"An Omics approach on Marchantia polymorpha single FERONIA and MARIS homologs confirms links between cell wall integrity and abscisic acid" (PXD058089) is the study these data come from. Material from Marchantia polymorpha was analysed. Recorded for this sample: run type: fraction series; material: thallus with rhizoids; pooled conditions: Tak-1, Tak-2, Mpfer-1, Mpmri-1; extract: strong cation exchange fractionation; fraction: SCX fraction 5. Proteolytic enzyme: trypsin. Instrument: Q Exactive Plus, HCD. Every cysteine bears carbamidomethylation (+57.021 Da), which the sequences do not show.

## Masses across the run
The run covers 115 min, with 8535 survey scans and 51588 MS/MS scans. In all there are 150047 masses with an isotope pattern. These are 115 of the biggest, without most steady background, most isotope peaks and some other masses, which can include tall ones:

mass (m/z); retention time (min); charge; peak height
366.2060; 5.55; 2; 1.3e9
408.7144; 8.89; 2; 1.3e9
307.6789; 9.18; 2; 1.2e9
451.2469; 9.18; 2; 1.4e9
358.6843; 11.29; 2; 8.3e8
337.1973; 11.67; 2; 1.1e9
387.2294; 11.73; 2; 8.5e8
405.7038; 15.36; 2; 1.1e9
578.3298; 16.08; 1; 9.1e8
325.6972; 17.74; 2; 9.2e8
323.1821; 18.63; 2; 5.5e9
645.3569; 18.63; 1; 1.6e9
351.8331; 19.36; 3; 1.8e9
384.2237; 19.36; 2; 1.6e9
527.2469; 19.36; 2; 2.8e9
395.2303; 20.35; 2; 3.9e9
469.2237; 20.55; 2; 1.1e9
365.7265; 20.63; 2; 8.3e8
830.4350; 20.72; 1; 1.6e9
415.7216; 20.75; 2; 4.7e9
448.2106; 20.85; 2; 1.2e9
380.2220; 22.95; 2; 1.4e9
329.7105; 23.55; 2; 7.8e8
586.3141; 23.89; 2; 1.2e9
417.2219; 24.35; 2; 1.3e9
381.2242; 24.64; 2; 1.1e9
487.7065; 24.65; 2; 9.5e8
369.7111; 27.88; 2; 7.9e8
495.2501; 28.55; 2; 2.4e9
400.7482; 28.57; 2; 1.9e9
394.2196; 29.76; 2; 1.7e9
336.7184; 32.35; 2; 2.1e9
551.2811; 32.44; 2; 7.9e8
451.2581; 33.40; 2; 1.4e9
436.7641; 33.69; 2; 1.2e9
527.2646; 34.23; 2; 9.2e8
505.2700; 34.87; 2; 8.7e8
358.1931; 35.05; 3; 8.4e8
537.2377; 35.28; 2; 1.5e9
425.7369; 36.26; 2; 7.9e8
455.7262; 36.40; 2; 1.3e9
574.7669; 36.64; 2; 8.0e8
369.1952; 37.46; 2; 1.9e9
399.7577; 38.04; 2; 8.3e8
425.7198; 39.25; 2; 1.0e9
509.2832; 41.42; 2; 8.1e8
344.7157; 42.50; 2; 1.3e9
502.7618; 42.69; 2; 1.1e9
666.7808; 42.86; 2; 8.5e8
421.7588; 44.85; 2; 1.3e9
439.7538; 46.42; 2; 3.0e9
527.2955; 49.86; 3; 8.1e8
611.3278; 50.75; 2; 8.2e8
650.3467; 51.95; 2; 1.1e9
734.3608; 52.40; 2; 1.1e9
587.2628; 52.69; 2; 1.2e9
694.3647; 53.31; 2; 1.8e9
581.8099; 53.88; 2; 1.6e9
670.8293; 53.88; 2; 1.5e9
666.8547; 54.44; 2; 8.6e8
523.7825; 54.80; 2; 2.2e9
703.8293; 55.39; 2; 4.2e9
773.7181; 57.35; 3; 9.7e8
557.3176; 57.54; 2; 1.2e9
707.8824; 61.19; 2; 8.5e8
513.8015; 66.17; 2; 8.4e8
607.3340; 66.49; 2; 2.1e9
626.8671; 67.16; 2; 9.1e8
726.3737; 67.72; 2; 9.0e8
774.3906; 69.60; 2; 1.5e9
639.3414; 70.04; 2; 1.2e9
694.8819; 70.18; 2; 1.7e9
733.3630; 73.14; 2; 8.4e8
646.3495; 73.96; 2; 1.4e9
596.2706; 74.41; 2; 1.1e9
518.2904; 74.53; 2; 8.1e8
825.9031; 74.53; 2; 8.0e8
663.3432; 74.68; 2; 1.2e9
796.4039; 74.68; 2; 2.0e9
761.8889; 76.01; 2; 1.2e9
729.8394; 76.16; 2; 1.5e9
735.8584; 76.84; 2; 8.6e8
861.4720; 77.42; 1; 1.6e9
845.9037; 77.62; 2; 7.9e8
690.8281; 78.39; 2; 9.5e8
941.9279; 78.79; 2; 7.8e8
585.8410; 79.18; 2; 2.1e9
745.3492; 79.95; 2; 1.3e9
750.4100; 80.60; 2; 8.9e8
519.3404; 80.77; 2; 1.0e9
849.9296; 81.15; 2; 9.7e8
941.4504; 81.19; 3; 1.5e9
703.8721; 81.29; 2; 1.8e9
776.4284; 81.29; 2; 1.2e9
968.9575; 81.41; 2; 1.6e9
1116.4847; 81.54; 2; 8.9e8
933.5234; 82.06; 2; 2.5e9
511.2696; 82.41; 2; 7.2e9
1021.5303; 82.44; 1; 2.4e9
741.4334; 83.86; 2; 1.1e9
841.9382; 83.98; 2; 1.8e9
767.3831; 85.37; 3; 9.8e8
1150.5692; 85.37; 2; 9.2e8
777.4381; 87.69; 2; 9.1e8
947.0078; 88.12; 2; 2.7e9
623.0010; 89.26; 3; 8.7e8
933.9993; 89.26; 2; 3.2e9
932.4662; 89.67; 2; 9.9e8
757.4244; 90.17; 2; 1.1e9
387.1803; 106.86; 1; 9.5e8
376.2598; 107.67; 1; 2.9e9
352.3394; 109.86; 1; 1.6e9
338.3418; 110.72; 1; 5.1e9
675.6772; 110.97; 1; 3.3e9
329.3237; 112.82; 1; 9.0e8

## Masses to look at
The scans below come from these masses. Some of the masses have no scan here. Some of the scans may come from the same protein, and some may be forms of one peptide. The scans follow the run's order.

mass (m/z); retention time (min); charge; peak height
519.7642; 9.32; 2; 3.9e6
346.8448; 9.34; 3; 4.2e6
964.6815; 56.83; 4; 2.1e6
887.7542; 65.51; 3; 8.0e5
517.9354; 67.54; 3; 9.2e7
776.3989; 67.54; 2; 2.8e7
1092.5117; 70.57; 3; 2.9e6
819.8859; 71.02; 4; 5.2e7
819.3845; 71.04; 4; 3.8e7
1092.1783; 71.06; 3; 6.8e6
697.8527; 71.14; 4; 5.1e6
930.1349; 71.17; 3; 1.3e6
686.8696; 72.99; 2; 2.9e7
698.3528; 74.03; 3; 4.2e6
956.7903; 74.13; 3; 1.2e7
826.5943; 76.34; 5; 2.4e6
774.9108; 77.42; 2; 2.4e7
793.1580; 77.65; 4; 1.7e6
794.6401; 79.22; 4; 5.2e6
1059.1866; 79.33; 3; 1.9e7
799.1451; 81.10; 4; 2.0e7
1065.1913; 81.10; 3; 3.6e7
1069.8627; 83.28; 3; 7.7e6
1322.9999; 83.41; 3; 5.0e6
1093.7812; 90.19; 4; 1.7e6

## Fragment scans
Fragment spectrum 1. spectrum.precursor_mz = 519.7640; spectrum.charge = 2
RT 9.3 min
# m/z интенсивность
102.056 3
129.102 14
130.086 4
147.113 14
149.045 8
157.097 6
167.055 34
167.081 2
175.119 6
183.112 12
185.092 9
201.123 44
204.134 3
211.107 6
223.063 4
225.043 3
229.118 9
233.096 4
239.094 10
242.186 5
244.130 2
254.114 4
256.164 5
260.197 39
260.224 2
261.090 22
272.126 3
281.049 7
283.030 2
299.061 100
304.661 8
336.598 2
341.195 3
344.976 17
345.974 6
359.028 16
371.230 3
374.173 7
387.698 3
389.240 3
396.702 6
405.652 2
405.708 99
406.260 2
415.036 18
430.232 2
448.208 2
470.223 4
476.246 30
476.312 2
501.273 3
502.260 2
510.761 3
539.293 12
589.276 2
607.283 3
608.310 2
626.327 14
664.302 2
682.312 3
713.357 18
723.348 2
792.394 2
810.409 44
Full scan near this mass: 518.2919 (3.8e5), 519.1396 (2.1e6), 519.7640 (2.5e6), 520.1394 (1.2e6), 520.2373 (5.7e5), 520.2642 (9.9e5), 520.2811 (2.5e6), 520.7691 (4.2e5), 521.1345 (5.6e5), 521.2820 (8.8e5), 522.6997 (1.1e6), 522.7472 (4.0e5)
Matched peaks:
405.708 y8++
201.123 a2+
810.409 y8+
713.357 y7+
147.113 y1+
129.102 y1-H2O+
626.327 y6+
539.293 y5+
185.092 internal-PS
229.118 b2+
304.661 y6-H2O++
396.702 y8-H2O++
157.097 internal-PS-CO
211.107 b2-H2O+
130.086 y1-NH3+
470.223 internal-PSSPT
254.114 internal-PSS-H2O
204.134 y2+
510.761 parent-H2O++
341.195 y3+
272.126 internal-PSS
607.283 internal-PSSPTH
102.056 a1+
792.394 y8-H2O+
608.310 y6-H2O+
167.081 internal-PS-H2O
Plausible peptides:
1) EVPSSPTHGK (confidence 99%)
From: Uncharacterized protein (MARPO_0081s0068, A0A2R6WKH0)

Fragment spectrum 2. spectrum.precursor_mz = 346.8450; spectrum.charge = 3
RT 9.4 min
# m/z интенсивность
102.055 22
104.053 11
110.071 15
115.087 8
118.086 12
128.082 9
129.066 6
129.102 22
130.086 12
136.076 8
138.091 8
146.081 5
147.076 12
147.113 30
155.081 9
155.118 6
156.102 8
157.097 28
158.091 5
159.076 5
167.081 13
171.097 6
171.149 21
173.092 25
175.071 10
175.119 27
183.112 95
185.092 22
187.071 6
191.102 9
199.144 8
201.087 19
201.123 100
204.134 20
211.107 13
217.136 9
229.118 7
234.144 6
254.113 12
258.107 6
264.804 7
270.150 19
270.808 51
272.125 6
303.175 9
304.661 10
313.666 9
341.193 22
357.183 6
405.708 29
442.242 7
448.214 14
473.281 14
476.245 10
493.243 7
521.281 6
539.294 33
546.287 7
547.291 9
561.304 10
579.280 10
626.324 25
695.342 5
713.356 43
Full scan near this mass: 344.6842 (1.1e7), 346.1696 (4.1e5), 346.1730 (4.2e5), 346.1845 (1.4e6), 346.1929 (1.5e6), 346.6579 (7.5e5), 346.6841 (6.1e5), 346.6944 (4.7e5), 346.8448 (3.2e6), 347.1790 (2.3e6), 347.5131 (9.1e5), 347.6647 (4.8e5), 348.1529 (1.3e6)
Same neutral mass as scan 1, in a different charge state and at about the same time. The peaks in common include scan 1's b2+, y1+, y2+, y3+, y5+, y6+, y7+ and y8++.
Matched peaks:
201.123 a2+
270.808 y8+++
713.356 y7+
539.294 y5+
147.113 y1+
405.708 y8++
157.097 internal-PS-CO
626.324 y6+
341.193 y3+
129.102 y1-H2O+
185.092 internal-PS
102.055 a1+
204.134 y2+
270.150 y5++
110.071 immonium H
211.107 b2-H2O+
167.081 internal-PS-H2O
254.113 internal-PSS-H2O
130.086 y1-NH3+
147.076 internal-SS-CO
304.661 y6-H2O++
579.280 b6-H2O+
175.071 internal-SS
313.666 y6++
442.242 y4+
229.118 b2+
272.125 internal-PSS
171.097 y3++
357.183 y7++
521.281 y5-H2O+
695.342 y7-H2O+
Plausible peptides:
1) EVPSSPTHGK (confidence 99%)
From: Uncharacterized protein (MARPO_0081s0068, A0A2R6WKH0)

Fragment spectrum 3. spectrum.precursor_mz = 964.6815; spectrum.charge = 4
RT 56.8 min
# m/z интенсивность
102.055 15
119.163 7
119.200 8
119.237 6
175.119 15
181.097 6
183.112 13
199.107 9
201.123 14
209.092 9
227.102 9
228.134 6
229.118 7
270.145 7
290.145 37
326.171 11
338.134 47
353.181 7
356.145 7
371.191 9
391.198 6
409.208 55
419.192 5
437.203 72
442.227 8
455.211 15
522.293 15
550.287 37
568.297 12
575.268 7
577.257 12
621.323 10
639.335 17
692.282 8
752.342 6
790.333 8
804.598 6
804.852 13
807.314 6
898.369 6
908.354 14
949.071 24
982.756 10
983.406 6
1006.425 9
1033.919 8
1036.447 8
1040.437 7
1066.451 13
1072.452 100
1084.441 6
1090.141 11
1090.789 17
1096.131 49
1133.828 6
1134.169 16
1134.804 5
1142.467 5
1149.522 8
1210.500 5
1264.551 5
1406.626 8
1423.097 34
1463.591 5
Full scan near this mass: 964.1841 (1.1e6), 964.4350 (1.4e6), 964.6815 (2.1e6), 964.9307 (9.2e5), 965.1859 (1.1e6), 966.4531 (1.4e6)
Matched peaks:
1072.452 y29+++
437.203 b4-H2O+
1096.131 y30+++
338.134 b3-H2O+
550.287 b5-H2O+
290.145 y2+
1423.097 y25++
949.071 y25+++
639.335 b6+
1134.169 y31+++ M+1
175.119 y1+
455.211 b4+
102.055 a1+
908.354 y8+
201.123 internal-EV-CO
577.257 y5+
568.297 b5+
326.171 internal-PEV
621.323 b6-H2O+
982.756 y26+++
209.092 b2-H2O+
199.107 a2+
1006.425 y27+++
371.191 internal-PTAT
227.102 b2+
790.333 y14++
1036.447 y9+
692.282 y6+
1149.522 y10+
229.118 internal-EV
575.268 y10++
270.145 internal-APT
356.145 b3+
1133.828 y31+++
898.369 y16++
807.314 y7+
1084.441 y19++
1210.500 y21++
1264.551 y11+
Plausible peptides:
1) EPEVIAPTATPAEQHDEKDTDAEDDIKTDDTADDR isolated at M+2 (confidence 99%)
From: Uncharacterized protein (MARPO_0081s0068, A0A2R6WKH0)

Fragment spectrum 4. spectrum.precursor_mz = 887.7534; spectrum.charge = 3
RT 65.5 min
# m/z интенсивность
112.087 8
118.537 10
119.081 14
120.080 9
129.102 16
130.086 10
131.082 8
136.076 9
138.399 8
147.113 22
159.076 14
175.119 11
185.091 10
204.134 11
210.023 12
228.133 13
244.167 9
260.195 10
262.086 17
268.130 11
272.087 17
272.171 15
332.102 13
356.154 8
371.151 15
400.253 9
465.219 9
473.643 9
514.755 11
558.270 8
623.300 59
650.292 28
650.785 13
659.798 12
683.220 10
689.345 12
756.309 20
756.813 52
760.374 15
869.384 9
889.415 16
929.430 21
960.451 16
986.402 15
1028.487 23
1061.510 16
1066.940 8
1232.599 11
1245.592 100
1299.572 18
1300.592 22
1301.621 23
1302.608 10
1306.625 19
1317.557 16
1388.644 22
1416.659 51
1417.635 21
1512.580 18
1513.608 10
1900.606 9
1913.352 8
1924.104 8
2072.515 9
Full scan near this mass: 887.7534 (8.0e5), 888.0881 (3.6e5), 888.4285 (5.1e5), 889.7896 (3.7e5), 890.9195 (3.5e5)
Matched peaks:
1245.592 y12+
623.300 y12++
1416.659 b13+
650.292 b12-H2O++
1028.487 b9+
147.113 y1+
929.430 b8+
1299.572 b12-H2O+
129.102 y1-H2O+
960.451 y9+
1061.510 y10+
889.415 y8+
760.374 y7+
159.076 b2+
650.785 b12-NH3++
689.345 y6+
514.755 b9++
130.086 y1-NH3+
185.091 internal-PS
260.195 y2+
465.219 b8++
112.087 immonium R-NH3
131.082 a2+
558.270 b10++
Plausible peptides:
1) SAEQEREVVSDSVPSTAEAAQDDIK (confidence 99%)
From: Uncharacterized protein (MARPO_0081s0068, A0A2R6WKH0)

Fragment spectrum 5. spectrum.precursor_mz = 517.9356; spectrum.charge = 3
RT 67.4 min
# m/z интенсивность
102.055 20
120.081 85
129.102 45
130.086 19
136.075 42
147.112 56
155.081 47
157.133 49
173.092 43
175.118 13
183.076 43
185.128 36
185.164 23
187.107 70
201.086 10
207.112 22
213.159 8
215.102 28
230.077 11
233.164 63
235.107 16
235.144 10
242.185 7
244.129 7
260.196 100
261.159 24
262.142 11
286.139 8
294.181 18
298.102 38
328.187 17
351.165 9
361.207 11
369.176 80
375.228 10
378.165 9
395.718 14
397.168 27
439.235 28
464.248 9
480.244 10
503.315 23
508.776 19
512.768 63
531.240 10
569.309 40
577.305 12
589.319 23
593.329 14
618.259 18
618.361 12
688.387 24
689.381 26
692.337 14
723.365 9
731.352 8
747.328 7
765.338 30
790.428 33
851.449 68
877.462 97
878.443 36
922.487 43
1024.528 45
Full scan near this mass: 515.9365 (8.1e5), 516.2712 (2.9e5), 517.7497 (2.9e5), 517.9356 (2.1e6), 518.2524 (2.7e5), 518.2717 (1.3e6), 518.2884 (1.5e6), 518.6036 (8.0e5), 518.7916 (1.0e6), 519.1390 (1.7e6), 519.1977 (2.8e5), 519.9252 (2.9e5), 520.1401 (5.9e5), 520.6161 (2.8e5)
Matched peaks:
260.196 y2+
877.462 y8+
120.081 immonium F
187.107 internal-DV-CO
233.164 internal-IF-CO
512.768 y9++
147.112 y1+
129.102 y1-H2O+
1024.528 y9+
173.092 a2+
183.076 b2-H2O+
569.309 y10++
298.102 b3-H2O+
790.428 y7+
215.102 internal-DV
439.235 y8++
397.168 b4-H2O+
689.381 y6+
261.159 internal-IF
503.315 y4+
185.164 internal-VI-CO
207.112 internal-FS-CO
102.055 a1+
130.086 y1-NH3+
328.187 internal-DVI
235.107 internal-FS
395.718 y7++
201.086 b2+
286.139 internal-ADV
213.159 internal-VI
244.129 internal-DK
242.185 y2-H2O+
Plausible peptides:
1) EADVIFSTADKDLK (confidence 99%)
From: Uncharacterized protein (MARPO_0081s0068, A0A2R6WKH0)
Likely interfering peptide: IAYVDIVDK (2+, m/z 518.29): b2+ 185.128, y3+ 361.207, y5+ 589.319, y6+ 688.387, y7+ 851.449, y8+ 922.487

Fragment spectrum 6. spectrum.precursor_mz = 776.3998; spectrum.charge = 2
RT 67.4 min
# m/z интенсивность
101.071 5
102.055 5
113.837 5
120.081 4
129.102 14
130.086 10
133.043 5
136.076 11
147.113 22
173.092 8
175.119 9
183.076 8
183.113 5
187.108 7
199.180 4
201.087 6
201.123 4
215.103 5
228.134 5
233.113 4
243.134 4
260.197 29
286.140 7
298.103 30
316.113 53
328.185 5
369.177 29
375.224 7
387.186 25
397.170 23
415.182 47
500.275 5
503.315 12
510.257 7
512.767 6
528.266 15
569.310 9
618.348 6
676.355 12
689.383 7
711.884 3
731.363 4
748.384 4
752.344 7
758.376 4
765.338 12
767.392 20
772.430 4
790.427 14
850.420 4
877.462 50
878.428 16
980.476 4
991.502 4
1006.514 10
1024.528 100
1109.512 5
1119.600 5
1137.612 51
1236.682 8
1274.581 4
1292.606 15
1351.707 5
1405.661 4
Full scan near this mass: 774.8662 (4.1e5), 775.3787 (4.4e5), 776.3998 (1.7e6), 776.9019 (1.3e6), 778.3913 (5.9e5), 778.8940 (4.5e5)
The same neutral mass as scan 5, in a different charge state and at about the same time. Shared peaks include that scan's y2+, y4+, y6+, y7+, y8+, y9+, y9++ and y10++.
Matched peaks:
1024.528 y9+
316.113 b3+
1137.612 y10+
877.462 y8+
415.182 b4+
298.103 b3-H2O+
260.197 y2+
387.186 a4+
397.170 b4-H2O+
147.113 y1+
767.392 parent-H2O++
528.266 b5+
1292.606 b12+
129.102 y1-H2O+
790.427 y7+
503.315 y4+
676.355 y12++
1006.514 y9-H2O+
130.086 y1-NH3+
569.310 y10++
1236.682 y11+
173.092 a2+
183.076 b2-H2O+
510.257 b5-H2O+
375.224 y3+
286.140 internal-ADV
689.383 y6+
187.108 internal-DV-CO
618.348 y5+
512.767 y9++
201.087 b2+
215.103 internal-DV
102.055 a1+
1119.600 y10-H2O+
1351.707 y12+
328.185 internal-DVI
1274.581 b12-H2O+
120.081 immonium F
Plausible peptides:
1) EADVIFSTADKDLK (confidence 99%)
From: Uncharacterized protein (MARPO_0081s0068, A0A2R6WKH0)

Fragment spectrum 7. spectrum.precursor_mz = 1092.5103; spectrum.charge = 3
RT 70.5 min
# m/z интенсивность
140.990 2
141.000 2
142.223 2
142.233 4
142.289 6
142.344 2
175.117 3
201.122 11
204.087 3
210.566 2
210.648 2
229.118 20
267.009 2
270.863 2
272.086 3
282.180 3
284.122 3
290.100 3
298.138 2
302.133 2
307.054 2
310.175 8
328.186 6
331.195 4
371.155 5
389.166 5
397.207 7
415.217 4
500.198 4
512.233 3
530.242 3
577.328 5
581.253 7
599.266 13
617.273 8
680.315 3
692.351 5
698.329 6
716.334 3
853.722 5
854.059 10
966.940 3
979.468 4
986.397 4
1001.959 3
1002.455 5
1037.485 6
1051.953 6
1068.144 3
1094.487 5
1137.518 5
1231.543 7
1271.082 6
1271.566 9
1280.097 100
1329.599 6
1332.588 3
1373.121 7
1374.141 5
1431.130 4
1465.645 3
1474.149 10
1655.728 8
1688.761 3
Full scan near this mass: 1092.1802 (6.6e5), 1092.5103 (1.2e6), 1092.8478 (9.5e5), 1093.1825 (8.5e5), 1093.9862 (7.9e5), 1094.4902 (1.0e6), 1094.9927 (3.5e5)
Matched peaks:
1280.097 y24++
229.118 b2+
599.266 b6-H2O+
201.122 a2+
1474.149 y28++
1271.566 y24-NH3++
617.273 b6+
310.175 b3-H2O+
397.207 b4-H2O+
1231.543 y11+
1373.121 y26++
698.329 b7-H2O+
1329.599 y25++
328.186 b3+
1037.485 y19++
1271.082 y24-H2O++
1002.455 y18++ M+1
1137.518 y21++
692.351 y6+
577.328 y5+
1094.487 y10+
389.166 internal-VSDS
979.468 y9+
415.217 b4+
1465.645 y28-NH3++
1332.588 y12+
284.122 internal-VSD-H2O
1001.959 y18++
530.242 b5+
512.233 b5-H2O+
716.334 b7+
175.117 y1+
302.133 internal-VSD
Plausible peptides:
1) EVVSDSVPSTAEAAQDDIKTHDTADDTTLSR isolated at M+1 (confidence 99%)
From: Uncharacterized protein (MARPO_0081s0068, A0A2R6WKH0)

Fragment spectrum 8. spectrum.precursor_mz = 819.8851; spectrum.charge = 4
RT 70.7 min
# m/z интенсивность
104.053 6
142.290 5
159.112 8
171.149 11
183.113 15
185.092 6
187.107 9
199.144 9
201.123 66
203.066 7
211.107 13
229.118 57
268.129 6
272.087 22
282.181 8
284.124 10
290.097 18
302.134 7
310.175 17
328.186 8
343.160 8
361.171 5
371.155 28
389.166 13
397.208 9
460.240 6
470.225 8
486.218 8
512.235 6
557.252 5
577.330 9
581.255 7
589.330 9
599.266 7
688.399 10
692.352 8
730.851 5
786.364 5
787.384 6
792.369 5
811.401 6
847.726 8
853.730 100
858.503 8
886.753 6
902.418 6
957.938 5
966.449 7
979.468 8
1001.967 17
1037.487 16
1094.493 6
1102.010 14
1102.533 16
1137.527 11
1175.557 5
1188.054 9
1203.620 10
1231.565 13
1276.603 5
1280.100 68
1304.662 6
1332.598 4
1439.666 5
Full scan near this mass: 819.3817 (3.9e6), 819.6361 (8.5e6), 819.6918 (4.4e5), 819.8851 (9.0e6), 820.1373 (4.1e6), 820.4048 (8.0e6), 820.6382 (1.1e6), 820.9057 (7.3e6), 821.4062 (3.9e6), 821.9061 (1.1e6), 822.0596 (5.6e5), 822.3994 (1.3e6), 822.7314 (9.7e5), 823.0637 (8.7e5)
Matched peaks:
853.730 y24+++
1280.100 y24++
201.123 a2+
229.118 b2+
272.087 internal-SDS-H2O
290.097 internal-SDS
1001.967 y18++
310.175 b3-H2O+
1037.487 y19++
1102.010 y20++
389.166 internal-VSDS
211.107 b2-H2O+
171.149 internal-VV-CO
1137.527 y21++
284.124 internal-VSD-H2O
199.144 internal-VV
187.107 internal-VS
397.208 b4-H2O+
577.330 y5+
1188.054 y22++
159.112 internal-VS-CO
328.186 b3+
486.218 internal-PSTAE
692.352 y6+
343.160 internal-AEAA
979.468 y9+
599.266 b6-H2O+
302.134 internal-VSD
203.066 internal-SD
966.449 y17++
886.753 y25+++
185.092 internal-PS
1094.493 y10+
512.235 b5-H2O+
902.418 y16++
957.938 y17-NH3++
557.252 internal-PSTAEA
792.369 y22+++
730.851 y13++
1332.598 y12+
Plausible peptides:
1) EVVSDSVPSTAEAAQDDIKTHDTADDTTLSR isolated at M+2 (confidence 99%)
From: Uncharacterized protein (MARPO_0081s0068, A0A2R6WKH0)

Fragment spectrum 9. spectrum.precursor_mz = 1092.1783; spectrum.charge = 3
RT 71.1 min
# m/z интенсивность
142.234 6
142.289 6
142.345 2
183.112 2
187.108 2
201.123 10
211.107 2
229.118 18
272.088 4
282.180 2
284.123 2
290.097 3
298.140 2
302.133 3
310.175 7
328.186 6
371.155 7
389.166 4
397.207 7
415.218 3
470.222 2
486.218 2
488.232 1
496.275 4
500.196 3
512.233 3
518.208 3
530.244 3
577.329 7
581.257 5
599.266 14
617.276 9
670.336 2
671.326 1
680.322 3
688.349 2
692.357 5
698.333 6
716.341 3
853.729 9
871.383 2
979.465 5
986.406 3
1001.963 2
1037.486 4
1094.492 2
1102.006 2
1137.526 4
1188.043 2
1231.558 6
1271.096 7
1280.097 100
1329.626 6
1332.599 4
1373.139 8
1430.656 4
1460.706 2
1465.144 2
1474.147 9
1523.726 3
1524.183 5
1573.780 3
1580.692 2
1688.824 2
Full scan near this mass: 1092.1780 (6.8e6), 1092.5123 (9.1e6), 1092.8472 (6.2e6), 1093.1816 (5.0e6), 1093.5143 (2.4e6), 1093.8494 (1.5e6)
Matched peaks:
1280.097 y24++
229.118 b2+
599.266 b6-H2O+
201.123 a2+
617.276 b6+
1373.139 y26++
397.207 b4-H2O+
577.329 y5+
1271.096 y24-H2O++
310.175 b3-H2O+
1231.558 y11+
1329.626 y25++
328.186 b3+
698.333 b7-H2O+
692.357 y6+
979.465 y9+
1037.486 y19++
1430.656 y27++
272.088 internal-SDS-H2O
1137.526 y21++
1332.599 y12+
389.166 internal-VSDS
415.218 b4+
290.097 internal-SDS
1573.780 y14+
512.233 b5-H2O+
530.244 b5+
716.341 b7+
302.133 internal-VSD
1094.492 y10+
1102.006 y20++
1001.963 y18++
211.107 b2-H2O+
284.123 internal-VSD-H2O
1188.043 y22++
1460.706 y13+
486.218 internal-PSTAE
688.349 a7+
187.108 internal-VS
Plausible peptides:
1) EVVSDSVPSTAEAAQDDIKTHDTADDTTLSR (confidence 99%)
From: Uncharacterized protein (MARPO_0081s0068, A0A2R6WKH0)

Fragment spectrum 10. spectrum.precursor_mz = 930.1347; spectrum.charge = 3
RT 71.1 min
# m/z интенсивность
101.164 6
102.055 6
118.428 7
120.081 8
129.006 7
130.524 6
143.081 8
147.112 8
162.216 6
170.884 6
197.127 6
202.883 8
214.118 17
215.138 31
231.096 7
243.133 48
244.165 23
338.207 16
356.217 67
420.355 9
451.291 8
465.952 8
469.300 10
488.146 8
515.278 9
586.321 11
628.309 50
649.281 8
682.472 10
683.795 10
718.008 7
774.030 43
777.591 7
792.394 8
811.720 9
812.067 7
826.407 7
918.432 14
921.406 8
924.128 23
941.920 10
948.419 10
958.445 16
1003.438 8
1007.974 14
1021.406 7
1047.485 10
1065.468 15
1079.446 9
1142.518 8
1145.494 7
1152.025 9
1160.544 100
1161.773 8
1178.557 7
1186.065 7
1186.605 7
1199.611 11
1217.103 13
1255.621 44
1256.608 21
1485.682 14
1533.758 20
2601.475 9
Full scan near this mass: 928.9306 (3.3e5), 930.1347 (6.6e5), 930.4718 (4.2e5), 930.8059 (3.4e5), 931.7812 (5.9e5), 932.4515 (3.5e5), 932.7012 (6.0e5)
Matched peaks:
1160.544 y22++
356.217 b3+
628.309 y12++
243.133 b2+
1255.621 y12+
215.138 a2+
924.128 parent-H2O+++
244.165 y2+
1533.758 b14+
958.445 y18++
338.207 b3-H2O+
1485.682 y14+
1007.974 y19++
1217.103 y23++
586.321 y6+
469.300 b4+
515.278 y5+
1152.025 y22-NH3++
147.112 y1+
451.291 b4-H2O+
231.096 internal-TE
1186.605 b11-H2O+
1186.065 b22++
102.055 a1+
Plausible peptides:
1) EILLPAHVDESVTEPEADKEAPSSPK (confidence 90%)
From: Uncharacterized protein (MARPO_0081s0068, A0A2R6WKH0)

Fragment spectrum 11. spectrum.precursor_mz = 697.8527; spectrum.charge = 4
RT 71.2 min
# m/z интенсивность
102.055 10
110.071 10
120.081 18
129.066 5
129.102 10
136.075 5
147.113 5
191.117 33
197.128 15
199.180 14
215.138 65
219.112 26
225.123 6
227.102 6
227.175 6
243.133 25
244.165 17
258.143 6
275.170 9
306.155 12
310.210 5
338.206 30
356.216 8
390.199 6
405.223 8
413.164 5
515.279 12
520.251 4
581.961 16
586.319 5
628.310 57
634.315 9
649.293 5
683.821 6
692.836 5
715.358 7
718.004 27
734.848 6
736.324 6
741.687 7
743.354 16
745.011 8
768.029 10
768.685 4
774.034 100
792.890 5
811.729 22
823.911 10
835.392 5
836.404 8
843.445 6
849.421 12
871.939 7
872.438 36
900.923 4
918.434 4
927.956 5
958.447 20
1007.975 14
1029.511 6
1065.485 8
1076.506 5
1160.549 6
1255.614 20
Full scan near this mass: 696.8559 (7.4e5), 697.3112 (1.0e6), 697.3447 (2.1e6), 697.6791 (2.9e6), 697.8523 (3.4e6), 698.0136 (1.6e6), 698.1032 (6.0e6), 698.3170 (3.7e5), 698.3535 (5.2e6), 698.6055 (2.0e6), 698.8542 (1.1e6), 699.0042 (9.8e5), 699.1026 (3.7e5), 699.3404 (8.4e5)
Same neutral mass as scan 10, in a different charge state and at about the same time. The peaks in common include that scan's y2+, y5+, y6+, y12+, y12++, y18++, y19++ and y22++.
Matched peaks:
774.034 y22+++
215.138 a2+
628.310 y12++
338.206 b3-H2O+
718.004 y20+++
243.133 b2+
811.729 y23+++
958.447 y18++
1255.614 y12+
244.165 y2+
743.354 y14++
1007.975 y19++
199.180 internal-IL-CO
306.155 internal-PAH
515.279 y5+
849.421 y24+++
129.102 y1-H2O+
102.055 a1+
110.071 immonium H
356.216 b3+
836.404 y16++
405.223 internal-PAHV
715.358 y7+
741.687 y21+++
683.821 y13-H2O++
734.848 y14-NH3++
1160.549 y22++
258.143 y5++
227.102 internal-EP
225.123 b2-H2O+
227.175 internal-IL
1029.511 y10+
413.164 internal-PEAD
586.319 y6+
147.113 y1+
649.293 internal-PAHVDE
1076.506 y20++
692.836 y13++
792.890 y15++
900.923 y17++
520.251 internal-PAHVD
Plausible peptides:
1) EILLPAHVDESVTEPEADKEAPSSPK (confidence 99%)
From: Uncharacterized protein (MARPO_0081s0068, A0A2R6WKH0)

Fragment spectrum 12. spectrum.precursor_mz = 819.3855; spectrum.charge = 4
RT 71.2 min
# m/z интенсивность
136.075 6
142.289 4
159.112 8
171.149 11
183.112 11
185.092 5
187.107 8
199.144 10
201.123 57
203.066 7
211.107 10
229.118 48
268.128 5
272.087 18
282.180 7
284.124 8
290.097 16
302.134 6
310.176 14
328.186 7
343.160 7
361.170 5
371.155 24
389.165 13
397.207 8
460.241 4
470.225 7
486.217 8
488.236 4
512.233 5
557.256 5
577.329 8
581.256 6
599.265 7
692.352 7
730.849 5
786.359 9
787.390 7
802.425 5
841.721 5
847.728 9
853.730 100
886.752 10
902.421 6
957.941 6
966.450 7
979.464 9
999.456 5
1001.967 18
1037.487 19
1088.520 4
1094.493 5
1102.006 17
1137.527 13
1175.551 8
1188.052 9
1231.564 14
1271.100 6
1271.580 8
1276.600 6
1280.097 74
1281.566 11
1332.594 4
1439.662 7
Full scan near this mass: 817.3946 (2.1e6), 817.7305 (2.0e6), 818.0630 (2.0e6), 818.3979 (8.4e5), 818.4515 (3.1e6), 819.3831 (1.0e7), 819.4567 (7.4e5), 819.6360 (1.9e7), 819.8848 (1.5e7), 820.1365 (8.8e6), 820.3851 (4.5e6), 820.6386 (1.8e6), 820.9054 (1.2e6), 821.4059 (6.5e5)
The same neutral mass as scan 9, at another charge and at about the same time. Shared peaks include scan 9's y11+, y12+, y18++, y19++, y20++, y21++, y22++ and y24++.
Matched peaks:
853.730 y24+++
1280.097 y24++
201.123 a2+
229.118 b2+
1037.487 y19++
272.087 internal-SDS-H2O
1001.967 y18++
1102.006 y20++
290.097 internal-SDS
1231.564 y11+
310.176 b3-H2O+
1137.527 y21++
389.165 internal-VSDS
171.149 internal-VV-CO
199.144 internal-VV
886.752 y25+++
211.107 b2-H2O+
1188.052 y22++
979.464 y9+
397.207 b4-H2O+
159.112 internal-VS-CO
284.124 internal-VSD-H2O
1271.580 y24-NH3++
577.329 y5+
187.107 internal-VS
486.217 internal-PSTAE
692.352 y6+
966.450 y17++
343.160 internal-AEAA
787.390 y14++
203.066 internal-SD
599.265 b6-H2O+
328.186 b3+
902.421 y16++
957.941 y17-NH3++
302.134 internal-VSD
557.256 internal-PSTAEA
1094.493 y10+
730.849 y13++
512.233 b5-H2O+
185.092 internal-PS
1332.594 y12+
Plausible peptides:
1) EVVSDSVPSTAEAAQDDIKTHDTADDTTLSR (confidence 99%)
From: Uncharacterized protein (MARPO_0081s0068, A0A2R6WKH0)

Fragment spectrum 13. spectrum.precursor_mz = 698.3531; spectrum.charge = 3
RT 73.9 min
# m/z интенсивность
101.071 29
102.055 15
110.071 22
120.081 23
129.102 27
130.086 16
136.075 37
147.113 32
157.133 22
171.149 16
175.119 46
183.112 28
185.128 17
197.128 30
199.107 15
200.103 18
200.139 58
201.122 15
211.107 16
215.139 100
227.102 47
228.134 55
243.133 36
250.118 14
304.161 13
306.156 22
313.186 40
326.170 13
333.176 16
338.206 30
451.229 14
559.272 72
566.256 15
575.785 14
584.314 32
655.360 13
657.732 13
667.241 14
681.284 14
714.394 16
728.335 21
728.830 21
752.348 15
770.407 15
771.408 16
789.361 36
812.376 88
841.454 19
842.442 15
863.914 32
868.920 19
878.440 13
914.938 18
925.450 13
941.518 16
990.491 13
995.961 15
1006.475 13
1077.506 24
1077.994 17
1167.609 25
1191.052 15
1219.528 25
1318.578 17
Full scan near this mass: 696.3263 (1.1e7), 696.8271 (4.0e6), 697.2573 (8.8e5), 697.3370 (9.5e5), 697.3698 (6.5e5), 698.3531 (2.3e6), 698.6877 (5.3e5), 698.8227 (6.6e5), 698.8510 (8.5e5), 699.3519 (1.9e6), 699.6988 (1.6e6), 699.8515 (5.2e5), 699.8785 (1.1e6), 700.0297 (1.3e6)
Matched peaks:
215.139 a2+
812.376 y15++
559.272 y5+
243.133 b2+
789.361 y7+
147.113 y1+
338.206 b3-H2O+
129.102 y1-H2O+
1219.528 y11+
110.071 immonium H
306.156 internal-PAH
728.830 y13++ M+1
728.335 y13++
868.920 y16++
130.086 y1-NH3+
333.176 y3+
102.055 a1+
Plausible peptides:
1) EILLPAHVDESVTEPEADK isolated at M+1 (confidence 99%)
From: Uncharacterized protein (MARPO_0081s0068, A0A2R6WKH0)

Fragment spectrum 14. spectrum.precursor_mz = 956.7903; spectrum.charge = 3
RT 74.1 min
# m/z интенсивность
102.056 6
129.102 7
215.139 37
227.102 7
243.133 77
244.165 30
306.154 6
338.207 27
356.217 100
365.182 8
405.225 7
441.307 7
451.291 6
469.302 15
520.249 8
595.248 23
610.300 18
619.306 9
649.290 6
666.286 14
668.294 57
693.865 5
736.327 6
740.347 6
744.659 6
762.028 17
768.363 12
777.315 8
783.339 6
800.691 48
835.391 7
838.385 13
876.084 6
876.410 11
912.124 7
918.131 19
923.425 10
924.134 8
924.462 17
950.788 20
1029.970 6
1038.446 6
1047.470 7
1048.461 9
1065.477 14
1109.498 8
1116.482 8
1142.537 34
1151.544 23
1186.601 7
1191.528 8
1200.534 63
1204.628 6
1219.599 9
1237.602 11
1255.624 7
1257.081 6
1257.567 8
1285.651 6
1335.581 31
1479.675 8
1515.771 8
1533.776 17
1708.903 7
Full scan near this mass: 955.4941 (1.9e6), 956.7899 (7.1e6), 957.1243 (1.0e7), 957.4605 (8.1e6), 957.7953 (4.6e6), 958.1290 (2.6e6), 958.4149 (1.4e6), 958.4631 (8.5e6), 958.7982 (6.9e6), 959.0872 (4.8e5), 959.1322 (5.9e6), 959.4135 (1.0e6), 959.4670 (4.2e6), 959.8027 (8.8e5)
Compared with scan 10, this peptide measures about 79.97 Da heavier. Shared peaks include that scan's b2+, b3+, b4+, b14+ and y2+. Shifted by that mass, divided by the ion's charge: that scan's y5+ to 595.248, y6+ to 666.286, y12+ to 1335.581, y12++ to 668.294, y22++ to 1200.534.
Matched peaks:
356.217 b3+
243.133 b2+
1200.534 y22++
668.294 y12++
215.139 a2+
1335.581 y12+
244.165 y2+
338.207 b3-H2O+
1151.544 y22-H3PO4++
595.248 y5+
950.788 parent-H2O+++
924.462 parent-H3PO4+++ M+1
1533.776 b14+
469.302 b4+
666.286 y6+
838.385 y23+++
1237.602 y12-H3PO4+
923.425 y8+
619.306 y12-H3PO4++
777.315 y7-H2O+
520.249 internal-PAHVD
1116.482 y20++
1191.528 y22-H2O++
924.134 parent-H3PO4+++
1515.771 b14-H2O+
405.225 internal-PAHV
129.102 y1-H2O+
441.307 a4+
227.102 internal-EP
1186.601 b11-H2O+
306.154 internal-PAH
1038.446 y9+
649.290 internal-PAHVDE
451.291 b4-H2O+
876.084 y24+++
1204.628 b11+
783.339 y14++
102.056 a1+
1257.081 y23++
693.865 b13-H2O++
Plausible peptides:
1) EILLPAHVDESVTEPEADKEAPSS(+79.97)PK (confidence 75%)
2) EILLPAHVDESVTEPEADKEAPS(+79.97)SPK (confidence 20%)
The site of the modification is ambiguous.
From: Uncharacterized protein (MARPO_0081s0068, A0A2R6WKH0)

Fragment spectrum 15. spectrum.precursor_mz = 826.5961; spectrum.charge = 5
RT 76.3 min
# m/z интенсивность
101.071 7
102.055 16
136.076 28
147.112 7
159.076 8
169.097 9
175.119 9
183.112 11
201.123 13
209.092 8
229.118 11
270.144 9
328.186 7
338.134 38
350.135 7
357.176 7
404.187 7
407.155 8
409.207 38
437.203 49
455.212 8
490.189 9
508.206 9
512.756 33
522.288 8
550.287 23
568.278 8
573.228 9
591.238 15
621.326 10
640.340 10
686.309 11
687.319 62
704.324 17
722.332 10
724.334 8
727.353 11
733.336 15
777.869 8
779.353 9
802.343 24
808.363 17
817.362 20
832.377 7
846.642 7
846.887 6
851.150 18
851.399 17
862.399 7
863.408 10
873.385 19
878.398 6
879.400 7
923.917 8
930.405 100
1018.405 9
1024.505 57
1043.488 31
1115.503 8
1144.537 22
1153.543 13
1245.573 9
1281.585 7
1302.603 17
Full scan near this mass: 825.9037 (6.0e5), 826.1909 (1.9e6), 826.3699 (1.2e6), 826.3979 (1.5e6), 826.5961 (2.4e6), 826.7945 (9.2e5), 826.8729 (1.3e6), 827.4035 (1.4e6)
Matched peaks:
1024.505 y9+
437.203 b4-H2O+
338.134 b3-H2O+
512.756 y9++
550.287 b5-H2O+
102.055 a1+
1153.543 y10+
727.353 y13++
621.326 b6-H2O+
640.340 y5+
270.144 internal-PAT
568.278 y10-H2O++
209.092 b2-H2O+
777.869 y14++
455.212 b4+
357.176 internal-SPAT
101.071 immonium Q
147.112 y1+
Plausible peptides:
1) EPEVIASPATPAEQHDEKDADDILTTAQEPTADLHQDK isolated at M+3 (confidence 60%)
2) something unlisted (confidence 40%)
From: Uncharacterized protein (MARPO_0081s0068, A0A2R6WKH0), if the peptide is right

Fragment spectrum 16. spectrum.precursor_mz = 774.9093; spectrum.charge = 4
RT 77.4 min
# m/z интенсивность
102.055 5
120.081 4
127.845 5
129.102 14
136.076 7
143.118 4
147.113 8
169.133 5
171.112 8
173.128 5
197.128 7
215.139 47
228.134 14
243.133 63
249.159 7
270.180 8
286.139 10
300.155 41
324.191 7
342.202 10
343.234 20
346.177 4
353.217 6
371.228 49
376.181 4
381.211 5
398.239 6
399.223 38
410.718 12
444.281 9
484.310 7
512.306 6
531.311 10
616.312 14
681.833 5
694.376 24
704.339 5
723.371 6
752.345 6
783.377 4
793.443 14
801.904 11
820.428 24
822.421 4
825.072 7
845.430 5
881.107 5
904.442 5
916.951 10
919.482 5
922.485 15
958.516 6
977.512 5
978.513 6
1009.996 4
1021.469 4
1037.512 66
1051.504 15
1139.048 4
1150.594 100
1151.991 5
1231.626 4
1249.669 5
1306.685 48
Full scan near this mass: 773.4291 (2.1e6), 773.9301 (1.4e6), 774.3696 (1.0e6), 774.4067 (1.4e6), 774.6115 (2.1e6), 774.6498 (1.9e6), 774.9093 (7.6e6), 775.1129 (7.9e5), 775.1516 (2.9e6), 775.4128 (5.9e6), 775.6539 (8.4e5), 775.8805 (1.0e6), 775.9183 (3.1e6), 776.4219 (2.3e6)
Matched peaks:
243.133 b2+
215.139 a2+
820.428 y8+
129.102 y1-H2O+
410.718 y8++
801.904 y15++
342.202 b3+
286.139 internal-SPT
916.951 y17++
147.113 y1+
825.072 y23+++
324.191 b3-H2O+
723.371 y7+
102.055 a1+
881.107 y25+++
381.211 internal-VPPS
919.482 y9+
1139.048 y21++
1009.996 y19++
Plausible peptides:
1) EIVLPAPVEESVTEPEAEKEVPPSPTHGK isolated at M+1 (confidence 90%)
From: Uncharacterized protein (MARPO_0081s0068, A0A2R6WKH0)

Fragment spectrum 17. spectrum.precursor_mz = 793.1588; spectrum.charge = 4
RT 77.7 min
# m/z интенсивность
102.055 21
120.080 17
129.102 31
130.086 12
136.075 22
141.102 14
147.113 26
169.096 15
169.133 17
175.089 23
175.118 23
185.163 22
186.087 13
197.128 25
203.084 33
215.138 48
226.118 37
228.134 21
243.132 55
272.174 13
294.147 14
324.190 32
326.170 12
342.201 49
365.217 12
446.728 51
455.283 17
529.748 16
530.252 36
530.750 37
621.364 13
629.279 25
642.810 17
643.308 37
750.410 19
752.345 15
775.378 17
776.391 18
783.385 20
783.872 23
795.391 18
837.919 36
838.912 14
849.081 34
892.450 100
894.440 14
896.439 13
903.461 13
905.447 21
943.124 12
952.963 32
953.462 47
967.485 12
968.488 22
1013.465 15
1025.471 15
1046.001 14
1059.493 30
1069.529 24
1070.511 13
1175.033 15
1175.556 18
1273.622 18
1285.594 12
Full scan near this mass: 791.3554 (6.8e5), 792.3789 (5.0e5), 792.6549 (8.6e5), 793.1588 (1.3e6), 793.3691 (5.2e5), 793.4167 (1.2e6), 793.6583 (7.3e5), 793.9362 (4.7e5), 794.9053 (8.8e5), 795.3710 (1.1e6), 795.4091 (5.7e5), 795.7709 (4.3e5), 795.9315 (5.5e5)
Matched peaks:
892.450 y8+
243.132 b2+
446.728 y8++
342.201 b3+
215.138 a2+
953.462 y17++ M+1
837.919 y15++
849.081 y23+++
324.190 b3-H2O+
952.963 y17++
129.102 y1-H2O+
147.113 y1+
102.055 a1+
795.391 y7+
455.283 b4+
1046.001 y19++
365.217 internal-PAPV
130.086 y1-NH3+
326.170 internal-PVE
Plausible peptides:
1) EIVLPAPVEESVTEPEAEKEVPPSPTHEK isolated at M+2 (confidence 90%)
From: Uncharacterized protein (MARPO_0081s0068, A0A2R6WKH0)

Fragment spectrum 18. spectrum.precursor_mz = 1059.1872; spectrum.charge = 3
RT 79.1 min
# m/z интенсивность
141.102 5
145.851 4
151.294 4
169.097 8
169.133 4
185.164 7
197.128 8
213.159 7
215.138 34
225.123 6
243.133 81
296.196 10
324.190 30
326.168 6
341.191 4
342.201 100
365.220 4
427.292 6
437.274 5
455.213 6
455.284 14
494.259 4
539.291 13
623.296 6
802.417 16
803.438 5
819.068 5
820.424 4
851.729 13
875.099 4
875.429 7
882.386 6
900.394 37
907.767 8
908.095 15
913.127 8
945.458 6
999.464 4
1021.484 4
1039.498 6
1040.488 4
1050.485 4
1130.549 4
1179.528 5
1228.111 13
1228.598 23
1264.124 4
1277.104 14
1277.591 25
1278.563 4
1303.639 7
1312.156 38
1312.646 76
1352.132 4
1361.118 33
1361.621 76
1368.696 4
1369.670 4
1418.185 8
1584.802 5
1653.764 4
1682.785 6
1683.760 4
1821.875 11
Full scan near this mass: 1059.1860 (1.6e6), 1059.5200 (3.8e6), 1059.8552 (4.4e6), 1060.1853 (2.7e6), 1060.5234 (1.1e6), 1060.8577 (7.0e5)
Matched peaks:
342.201 b3+
243.133 b2+
1361.621 y25++ M+1
1312.156 y25-H3PO4++
900.394 y8+
215.138 a2+
1361.118 y25++
324.190 b3-H2O+
802.417 y8-H3PO4+
455.284 b4+
539.291 y5+
1228.111 y23-H3PO4++
169.097 internal-PA
1418.185 b26++
197.128 internal-PV
213.159 internal-IV
185.164 internal-IV-CO
427.292 a4+
882.386 y8-H2O+
455.213 internal-PVEE
225.123 b2-H2O+
1682.785 y15+
326.168 internal-PVE
1584.802 y15-H3PO4+
141.102 internal-PA-CO
437.274 b4-H2O+
341.191 y3+
1352.132 y25-H2O++
169.133 internal-PV-CO
999.464 y9+
365.220 internal-PAPV
1368.696 y26-H3PO4++
494.259 internal-PAPVE
Plausible peptides:
1) EIVLPAPVEESVTEPEAEKEVPPS(+79.97)PTHGK (confidence 85%)
2) something unlisted (confidence 15%)
From: Uncharacterized protein (MARPO_0081s0068, A0A2R6WKH0)

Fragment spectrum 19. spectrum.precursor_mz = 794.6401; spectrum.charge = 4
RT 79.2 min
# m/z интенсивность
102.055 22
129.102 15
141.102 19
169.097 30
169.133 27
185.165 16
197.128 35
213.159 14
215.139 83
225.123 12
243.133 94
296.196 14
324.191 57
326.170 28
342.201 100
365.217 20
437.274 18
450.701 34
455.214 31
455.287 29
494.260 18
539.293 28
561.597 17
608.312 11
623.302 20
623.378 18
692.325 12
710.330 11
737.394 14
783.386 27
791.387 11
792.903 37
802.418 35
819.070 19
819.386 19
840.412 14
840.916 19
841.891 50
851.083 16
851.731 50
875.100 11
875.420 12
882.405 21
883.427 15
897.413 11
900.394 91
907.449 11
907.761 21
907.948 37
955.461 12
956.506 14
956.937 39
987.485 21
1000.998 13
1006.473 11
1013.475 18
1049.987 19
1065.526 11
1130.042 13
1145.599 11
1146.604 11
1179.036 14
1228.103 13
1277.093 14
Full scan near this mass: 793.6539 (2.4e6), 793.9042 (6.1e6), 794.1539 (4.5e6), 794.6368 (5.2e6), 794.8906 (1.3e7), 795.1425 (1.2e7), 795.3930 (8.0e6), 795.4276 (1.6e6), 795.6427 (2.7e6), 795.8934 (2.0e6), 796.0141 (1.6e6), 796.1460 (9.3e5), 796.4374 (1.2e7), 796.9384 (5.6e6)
Same neutral mass as scan 18, in a different charge state and at about the same time. Recurring here: scan 18's b2+, b3+, b4+, y5+ and y8+.
Matched peaks:
342.201 b3+
243.133 b2+
900.394 y8+
215.139 a2+
324.191 b3-H2O+
851.731 y23+++
841.891 y15++
956.937 y17++
792.903 y15-H3PO4++
907.948 y17-H3PO4++
197.128 internal-PV
802.418 y8-H3PO4+
450.701 y8++
455.214 internal-PVEE
169.097 internal-PA
455.287 b4+
539.293 y5+
326.170 internal-PVE
169.133 internal-PV-CO
102.055 a1+
907.761 y25+++
365.217 internal-PAPV
623.302 internal-PAPVEE
819.386 y22+++
1049.987 y19++
141.102 internal-PA-CO
623.378 b6+
494.260 internal-PAPVE
437.274 b4-H2O+
561.597 y15+++
185.165 internal-IV-CO
129.102 y1-H2O+
1179.036 y21++
1277.093 y23++
213.159 internal-IV
1000.998 y19-H3PO4++
1228.103 y23-H3PO4++
1130.042 y21-H3PO4++
225.123 b2-H2O+
608.312 y6-H3PO4+
1065.526 y20-H3PO4++
1146.604 b11-H2O+
1006.473 y18++
897.413 y16-H2O++
Plausible peptides:
1) EIVLPAPVEESVTEPEAEKEVPPS(+79.97)PTHGK (confidence 95%)
From: Uncharacterized protein (MARPO_0081s0068, A0A2R6WKH0)

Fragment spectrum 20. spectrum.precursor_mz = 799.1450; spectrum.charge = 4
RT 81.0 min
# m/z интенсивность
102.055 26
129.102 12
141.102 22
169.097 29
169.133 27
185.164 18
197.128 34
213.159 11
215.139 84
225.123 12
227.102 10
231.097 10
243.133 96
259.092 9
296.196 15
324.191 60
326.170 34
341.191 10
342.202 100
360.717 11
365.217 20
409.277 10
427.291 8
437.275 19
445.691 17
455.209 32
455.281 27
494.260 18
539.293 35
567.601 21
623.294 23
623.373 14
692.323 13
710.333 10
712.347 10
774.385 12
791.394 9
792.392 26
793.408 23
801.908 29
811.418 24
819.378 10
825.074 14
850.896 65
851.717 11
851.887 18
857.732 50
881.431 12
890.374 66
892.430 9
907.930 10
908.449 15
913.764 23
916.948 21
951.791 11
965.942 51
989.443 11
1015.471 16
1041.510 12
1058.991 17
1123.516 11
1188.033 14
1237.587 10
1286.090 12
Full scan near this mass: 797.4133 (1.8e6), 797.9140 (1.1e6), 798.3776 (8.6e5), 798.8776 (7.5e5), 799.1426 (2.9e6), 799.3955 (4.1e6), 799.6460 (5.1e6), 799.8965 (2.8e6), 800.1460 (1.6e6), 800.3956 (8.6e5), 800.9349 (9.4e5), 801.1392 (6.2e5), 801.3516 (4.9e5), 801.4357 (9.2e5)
Matched peaks:
342.202 b3+
243.133 b2+
215.139 a2+
890.374 y8+
850.896 y15++
324.191 b3-H2O+
965.942 y17++
857.732 y23+++
539.293 y5+
197.128 internal-PV
326.170 internal-PVE
169.097 internal-PA
801.908 y15-H3PO4++
169.133 internal-PV-CO
455.281 b4+
102.055 a1+
792.392 y8-H3PO4+
913.764 y25+++
141.102 internal-PA-CO
916.948 y17-H3PO4++
567.601 y15+++
365.217 internal-PAPV
437.275 b4-H2O+
494.260 internal-PAPVE
185.164 internal-IV-CO
1058.991 y19++
445.691 y8++
1015.471 y18++
623.373 b6+
1188.033 y21++
225.123 b2-H2O+
1286.090 y23++
129.102 y1-H2O+
213.159 internal-IV
989.443 y9+
1123.516 y20++
341.191 y3+
231.097 internal-TE
227.102 internal-EP
712.347 internal-PEVEKE
259.092 internal-EE
427.291 a4+
Plausible peptides:
1) EIVLPAPVEESVTEPEVEKEVPSS(+79.97)PTHGK (confidence 85%)
2) EIVLPAPVEESVTEPEVEKEVPS(+79.97)SPTHGK (confidence 15%)
The site of the modification is ambiguous.
From: Uncharacterized protein (MARPO_0081s0068, A0A2R6WKH0)

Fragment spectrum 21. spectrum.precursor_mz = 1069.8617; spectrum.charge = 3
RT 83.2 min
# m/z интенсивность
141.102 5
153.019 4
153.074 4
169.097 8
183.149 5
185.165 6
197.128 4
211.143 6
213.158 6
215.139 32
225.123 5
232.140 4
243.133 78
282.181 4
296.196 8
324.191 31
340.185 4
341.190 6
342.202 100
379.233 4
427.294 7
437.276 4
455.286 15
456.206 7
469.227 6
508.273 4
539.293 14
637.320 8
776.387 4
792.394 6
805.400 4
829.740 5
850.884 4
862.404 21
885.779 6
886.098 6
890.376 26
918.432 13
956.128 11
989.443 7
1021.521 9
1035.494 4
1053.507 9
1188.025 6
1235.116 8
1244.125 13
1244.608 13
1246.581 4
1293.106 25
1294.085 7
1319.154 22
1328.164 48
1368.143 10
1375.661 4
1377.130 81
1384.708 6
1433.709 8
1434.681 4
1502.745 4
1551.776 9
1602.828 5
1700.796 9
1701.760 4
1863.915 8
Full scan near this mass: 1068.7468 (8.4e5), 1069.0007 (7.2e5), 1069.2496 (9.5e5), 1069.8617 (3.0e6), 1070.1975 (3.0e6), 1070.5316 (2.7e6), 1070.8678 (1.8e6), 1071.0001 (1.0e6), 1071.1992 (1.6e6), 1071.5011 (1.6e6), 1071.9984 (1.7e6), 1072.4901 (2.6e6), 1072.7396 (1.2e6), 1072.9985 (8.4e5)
Matched peaks:
342.202 b3+
1377.130 y25++
243.133 b2+
1328.164 y25-H3PO4++
215.139 a2+
324.191 b3-H2O+
890.376 y8+
1293.106 y23++
455.286 b4+
539.293 y5+
1244.125 y23-H3PO4++
956.128 y26+++
1368.143 y25-H2O++
1700.796 y15+
637.320 internal-PAPIEE
1433.709 y26++
169.097 internal-PA
427.294 a4+
989.443 y9+
469.227 internal-PIEE
792.394 y8-H3PO4+
1384.708 y26-H3PO4++
211.143 internal-LP
341.190 y3+
213.158 internal-IV
185.165 internal-IV-CO
1188.025 y21++
1602.828 y15-H3PO4+
225.123 b2-H2O+
183.149 internal-LP-CO
141.102 internal-PA-CO
437.276 b4-H2O+
1502.745 b27++
282.181 internal-LPA
379.233 internal-LPAP
508.273 internal-PAPIE
197.128 internal-VP
340.185 internal-PIE
1246.581 y11+
850.884 y15++
Plausible peptides:
1) EIVLPAPIEESVTEPEVEKEVPSS(+79.97)PTHGK (confidence 75%)
2) EIVLPAPIEESVTEPEVEKEVPS(+79.97)SPTHGK (confidence 15%)
The site of the modification is ambiguous.
From: Uncharacterized protein (MARPO_0081s0068, A0A2R6WKH0)

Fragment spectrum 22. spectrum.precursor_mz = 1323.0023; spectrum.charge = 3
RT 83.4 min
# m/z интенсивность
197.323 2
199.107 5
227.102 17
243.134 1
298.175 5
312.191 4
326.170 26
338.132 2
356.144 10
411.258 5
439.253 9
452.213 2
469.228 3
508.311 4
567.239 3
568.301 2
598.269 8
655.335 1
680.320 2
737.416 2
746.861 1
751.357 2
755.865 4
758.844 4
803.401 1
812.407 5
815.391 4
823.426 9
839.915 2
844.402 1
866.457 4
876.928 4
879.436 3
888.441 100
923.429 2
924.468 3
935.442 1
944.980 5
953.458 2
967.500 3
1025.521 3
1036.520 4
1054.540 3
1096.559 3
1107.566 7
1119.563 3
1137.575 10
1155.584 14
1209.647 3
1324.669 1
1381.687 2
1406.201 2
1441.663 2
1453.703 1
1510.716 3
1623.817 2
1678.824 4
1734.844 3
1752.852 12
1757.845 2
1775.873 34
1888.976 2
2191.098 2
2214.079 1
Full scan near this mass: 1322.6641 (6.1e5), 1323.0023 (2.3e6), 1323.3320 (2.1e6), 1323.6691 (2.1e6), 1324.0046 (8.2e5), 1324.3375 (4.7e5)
Matched peaks:
888.441 y16++
1775.873 y16+
326.170 internal-PEV
227.102 internal-PE
1155.584 b11+
1752.852 b16+
356.144 internal-PEE
1137.575 b11-H2O+
439.253 internal-PEVI
823.426 y7+
598.269 internal-PEELE
1107.566 y20++
298.175 internal-PVT
411.258 internal-LPVT
199.107 b2+
944.980 y17++
1036.520 b10-H2O+
1678.824 y15+
312.191 b3+
508.311 b5+
866.457 b8+
924.468 y8+
967.500 b9+
1096.559 y10+
1025.521 y9+
1510.716 b14+
567.239 internal-PPQED
1209.647 y11+
1054.540 b10+
879.436 y16-H2O++
1734.844 b16-H2O+
469.228 internal-PEEL
1623.817 b15+
839.915 y15++
680.320 internal-PPQEDI
1888.976 y17+
2191.098 b20+
1381.687 b13+
452.213 internal-PPQE
737.416 b7+
338.132 internal-PEE-H2O
1757.845 y16-H2O+
1406.201 y25++
655.335 y5+
1324.669 y12+
243.134 internal-EL
1453.703 y13+
Plausible peptides:
1) TPLPVTQETSTPEELEPEVIPPQEDIATTPAHEEIK isolated at M+1 (confidence 95%)
From: Uncharacterized protein (MARPO_0081s0068, A0A2R6WKH0)

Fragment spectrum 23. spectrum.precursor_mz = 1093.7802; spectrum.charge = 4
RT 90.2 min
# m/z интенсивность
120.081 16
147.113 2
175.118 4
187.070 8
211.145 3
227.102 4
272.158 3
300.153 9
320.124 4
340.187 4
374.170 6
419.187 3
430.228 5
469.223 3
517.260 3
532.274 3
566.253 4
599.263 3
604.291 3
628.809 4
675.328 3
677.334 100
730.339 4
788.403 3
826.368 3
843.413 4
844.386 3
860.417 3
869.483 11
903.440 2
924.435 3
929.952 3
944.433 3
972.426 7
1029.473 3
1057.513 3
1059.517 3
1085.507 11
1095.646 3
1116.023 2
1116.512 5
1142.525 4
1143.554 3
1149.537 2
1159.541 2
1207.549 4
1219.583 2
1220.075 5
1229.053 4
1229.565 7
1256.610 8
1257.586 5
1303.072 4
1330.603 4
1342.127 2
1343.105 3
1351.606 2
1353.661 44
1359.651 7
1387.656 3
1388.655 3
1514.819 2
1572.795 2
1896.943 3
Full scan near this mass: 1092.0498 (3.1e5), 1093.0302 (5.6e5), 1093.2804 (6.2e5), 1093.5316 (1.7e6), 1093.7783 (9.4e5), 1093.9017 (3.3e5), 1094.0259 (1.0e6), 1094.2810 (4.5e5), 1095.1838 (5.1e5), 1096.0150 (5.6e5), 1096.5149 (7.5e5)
Matched peaks:
677.334 y13++
1353.661 y13+
120.081 immonium F
300.153 b3+
187.070 b2+
1256.610 y12+
374.170 internal-PEF
430.228 y4+
1220.075 y22++ M+1
227.102 internal-PE
566.253 internal-PPQQD
340.187 internal-PLE
1142.525 y11-NH3+
730.339 internal-PLEENF
628.809 y12++
517.260 y5+
272.158 a3+
599.263 internal-PEDKE
604.291 y6+
211.145 internal-IP
1029.473 b9+
469.223 internal-PLEE
675.328 y7+
788.403 y8+
1159.541 y11+
147.113 y1+
1342.127 y25++
903.440 y9+
1219.583 y22++
Plausible peptides:
1) DAIPLEENFLSETQVSSAPEDKEPEFIPPQQDIASSPADK isolated at M+3 (confidence 85%)
2) something unlisted (confidence 15%)
From: Uncharacterized protein (MARPO_0081s0068, A0A2R6WKH0)

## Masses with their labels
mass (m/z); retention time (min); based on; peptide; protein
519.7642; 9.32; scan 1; EVPSSPTHGK; Uncharacterized protein (A0A2R6WKH0)
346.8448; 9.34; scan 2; EVPSSPTHGK; Uncharacterized protein (A0A2R6WKH0)
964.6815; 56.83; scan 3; EPEVIAPTATPAEQHDEKDTDAEDDIKTDDTADDR isolated at M+2; Uncharacterized protein (A0A2R6WKH0)
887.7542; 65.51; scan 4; SAEQEREVVSDSVPSTAEAAQDDIK; Uncharacterized protein (A0A2R6WKH0)
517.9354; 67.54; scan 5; EADVIFSTADKDLK; Uncharacterized protein (A0A2R6WKH0)
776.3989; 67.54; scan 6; EADVIFSTADKDLK; Uncharacterized protein (A0A2R6WKH0)
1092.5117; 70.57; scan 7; EVVSDSVPSTAEAAQDDIKTHDTADDTTLSR isolated at M+1; Uncharacterized protein (A0A2R6WKH0)
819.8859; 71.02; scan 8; EVVSDSVPSTAEAAQDDIKTHDTADDTTLSR isolated at M+2; Uncharacterized protein (A0A2R6WKH0)
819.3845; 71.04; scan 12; EVVSDSVPSTAEAAQDDIKTHDTADDTTLSR; Uncharacterized protein (A0A2R6WKH0)
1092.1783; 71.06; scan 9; EVVSDSVPSTAEAAQDDIKTHDTADDTTLSR; Uncharacterized protein (A0A2R6WKH0)
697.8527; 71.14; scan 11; EILLPAHVDESVTEPEADKEAPSSPK; Uncharacterized protein (A0A2R6WKH0)
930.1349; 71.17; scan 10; EILLPAHVDESVTEPEADKEAPSSPK; Uncharacterized protein (A0A2R6WKH0)
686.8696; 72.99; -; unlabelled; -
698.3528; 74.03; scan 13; EILLPAHVDESVTEPEADK isolated at M+1; Uncharacterized protein (A0A2R6WKH0)
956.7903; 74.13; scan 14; EILLPAHVDESVTEPEADKEAPSS(+79.97)PK (site uncertain); Uncharacterized protein (A0A2R6WKH0)
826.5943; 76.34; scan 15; EPEVIASPATPAEQHDEKDADDILTTAQEPTADLHQDK isolated at M+3 (uncertain); Uncharacterized protein (A0A2R6WKH0), if the peptide is right
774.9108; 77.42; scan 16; EIVLPAPVEESVTEPEAEKEVPPSPTHGK isolated at M+1; Uncharacterized protein (A0A2R6WKH0)
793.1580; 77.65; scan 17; EIVLPAPVEESVTEPEAEKEVPPSPTHEK isolated at M+2; Uncharacterized protein (A0A2R6WKH0)
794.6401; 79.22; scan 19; EIVLPAPVEESVTEPEAEKEVPPS(+79.97)PTHGK; Uncharacterized protein (A0A2R6WKH0)
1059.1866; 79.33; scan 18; EIVLPAPVEESVTEPEAEKEVPPS(+79.97)PTHGK; Uncharacterized protein (A0A2R6WKH0)
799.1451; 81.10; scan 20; EIVLPAPVEESVTEPEVEKEVPSS(+79.97)PTHGK (site uncertain); Uncharacterized protein (A0A2R6WKH0)
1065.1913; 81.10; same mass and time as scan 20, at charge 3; EIVLPAPVEESVTEPEVEKEVPSS(+79.97)PTHGK (site uncertain); Uncharacterized protein (A0A2R6WKH0)
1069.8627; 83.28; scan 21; EIVLPAPIEESVTEPEVEKEVPSS(+79.97)PTHGK (site uncertain); Uncharacterized protein (A0A2R6WKH0)
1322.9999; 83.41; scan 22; TPLPVTQETSTPEELEPEVIPPQEDIATTPAHEEIK isolated at M+1; Uncharacterized protein (A0A2R6WKH0)
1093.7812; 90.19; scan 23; DAIPLEENFLSETQVSSAPEDKEPEFIPPQQDIASSPADK isolated at M+3; Uncharacterized protein (A0A2R6WKH0)

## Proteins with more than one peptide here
- Scans 1, 2, 3, 4, 5, 6, 7, 8, 9, 10, 11, 12, 13, 14, 16, 17, 18, 19, 20, 21, 22 and 23: 13 peptides of Uncharacterized protein (MARPO_0081s0068, A0A2R6WKH0). These scans cover residues 5236-5270, 5275-5303, 5321-5356, 5363-5376, 5813-5838, 6354-6382, 6709-6737, 6883-6919, 7585-7624 and 8941-8969 of its 9934 residues. Scan 15 may belong here too.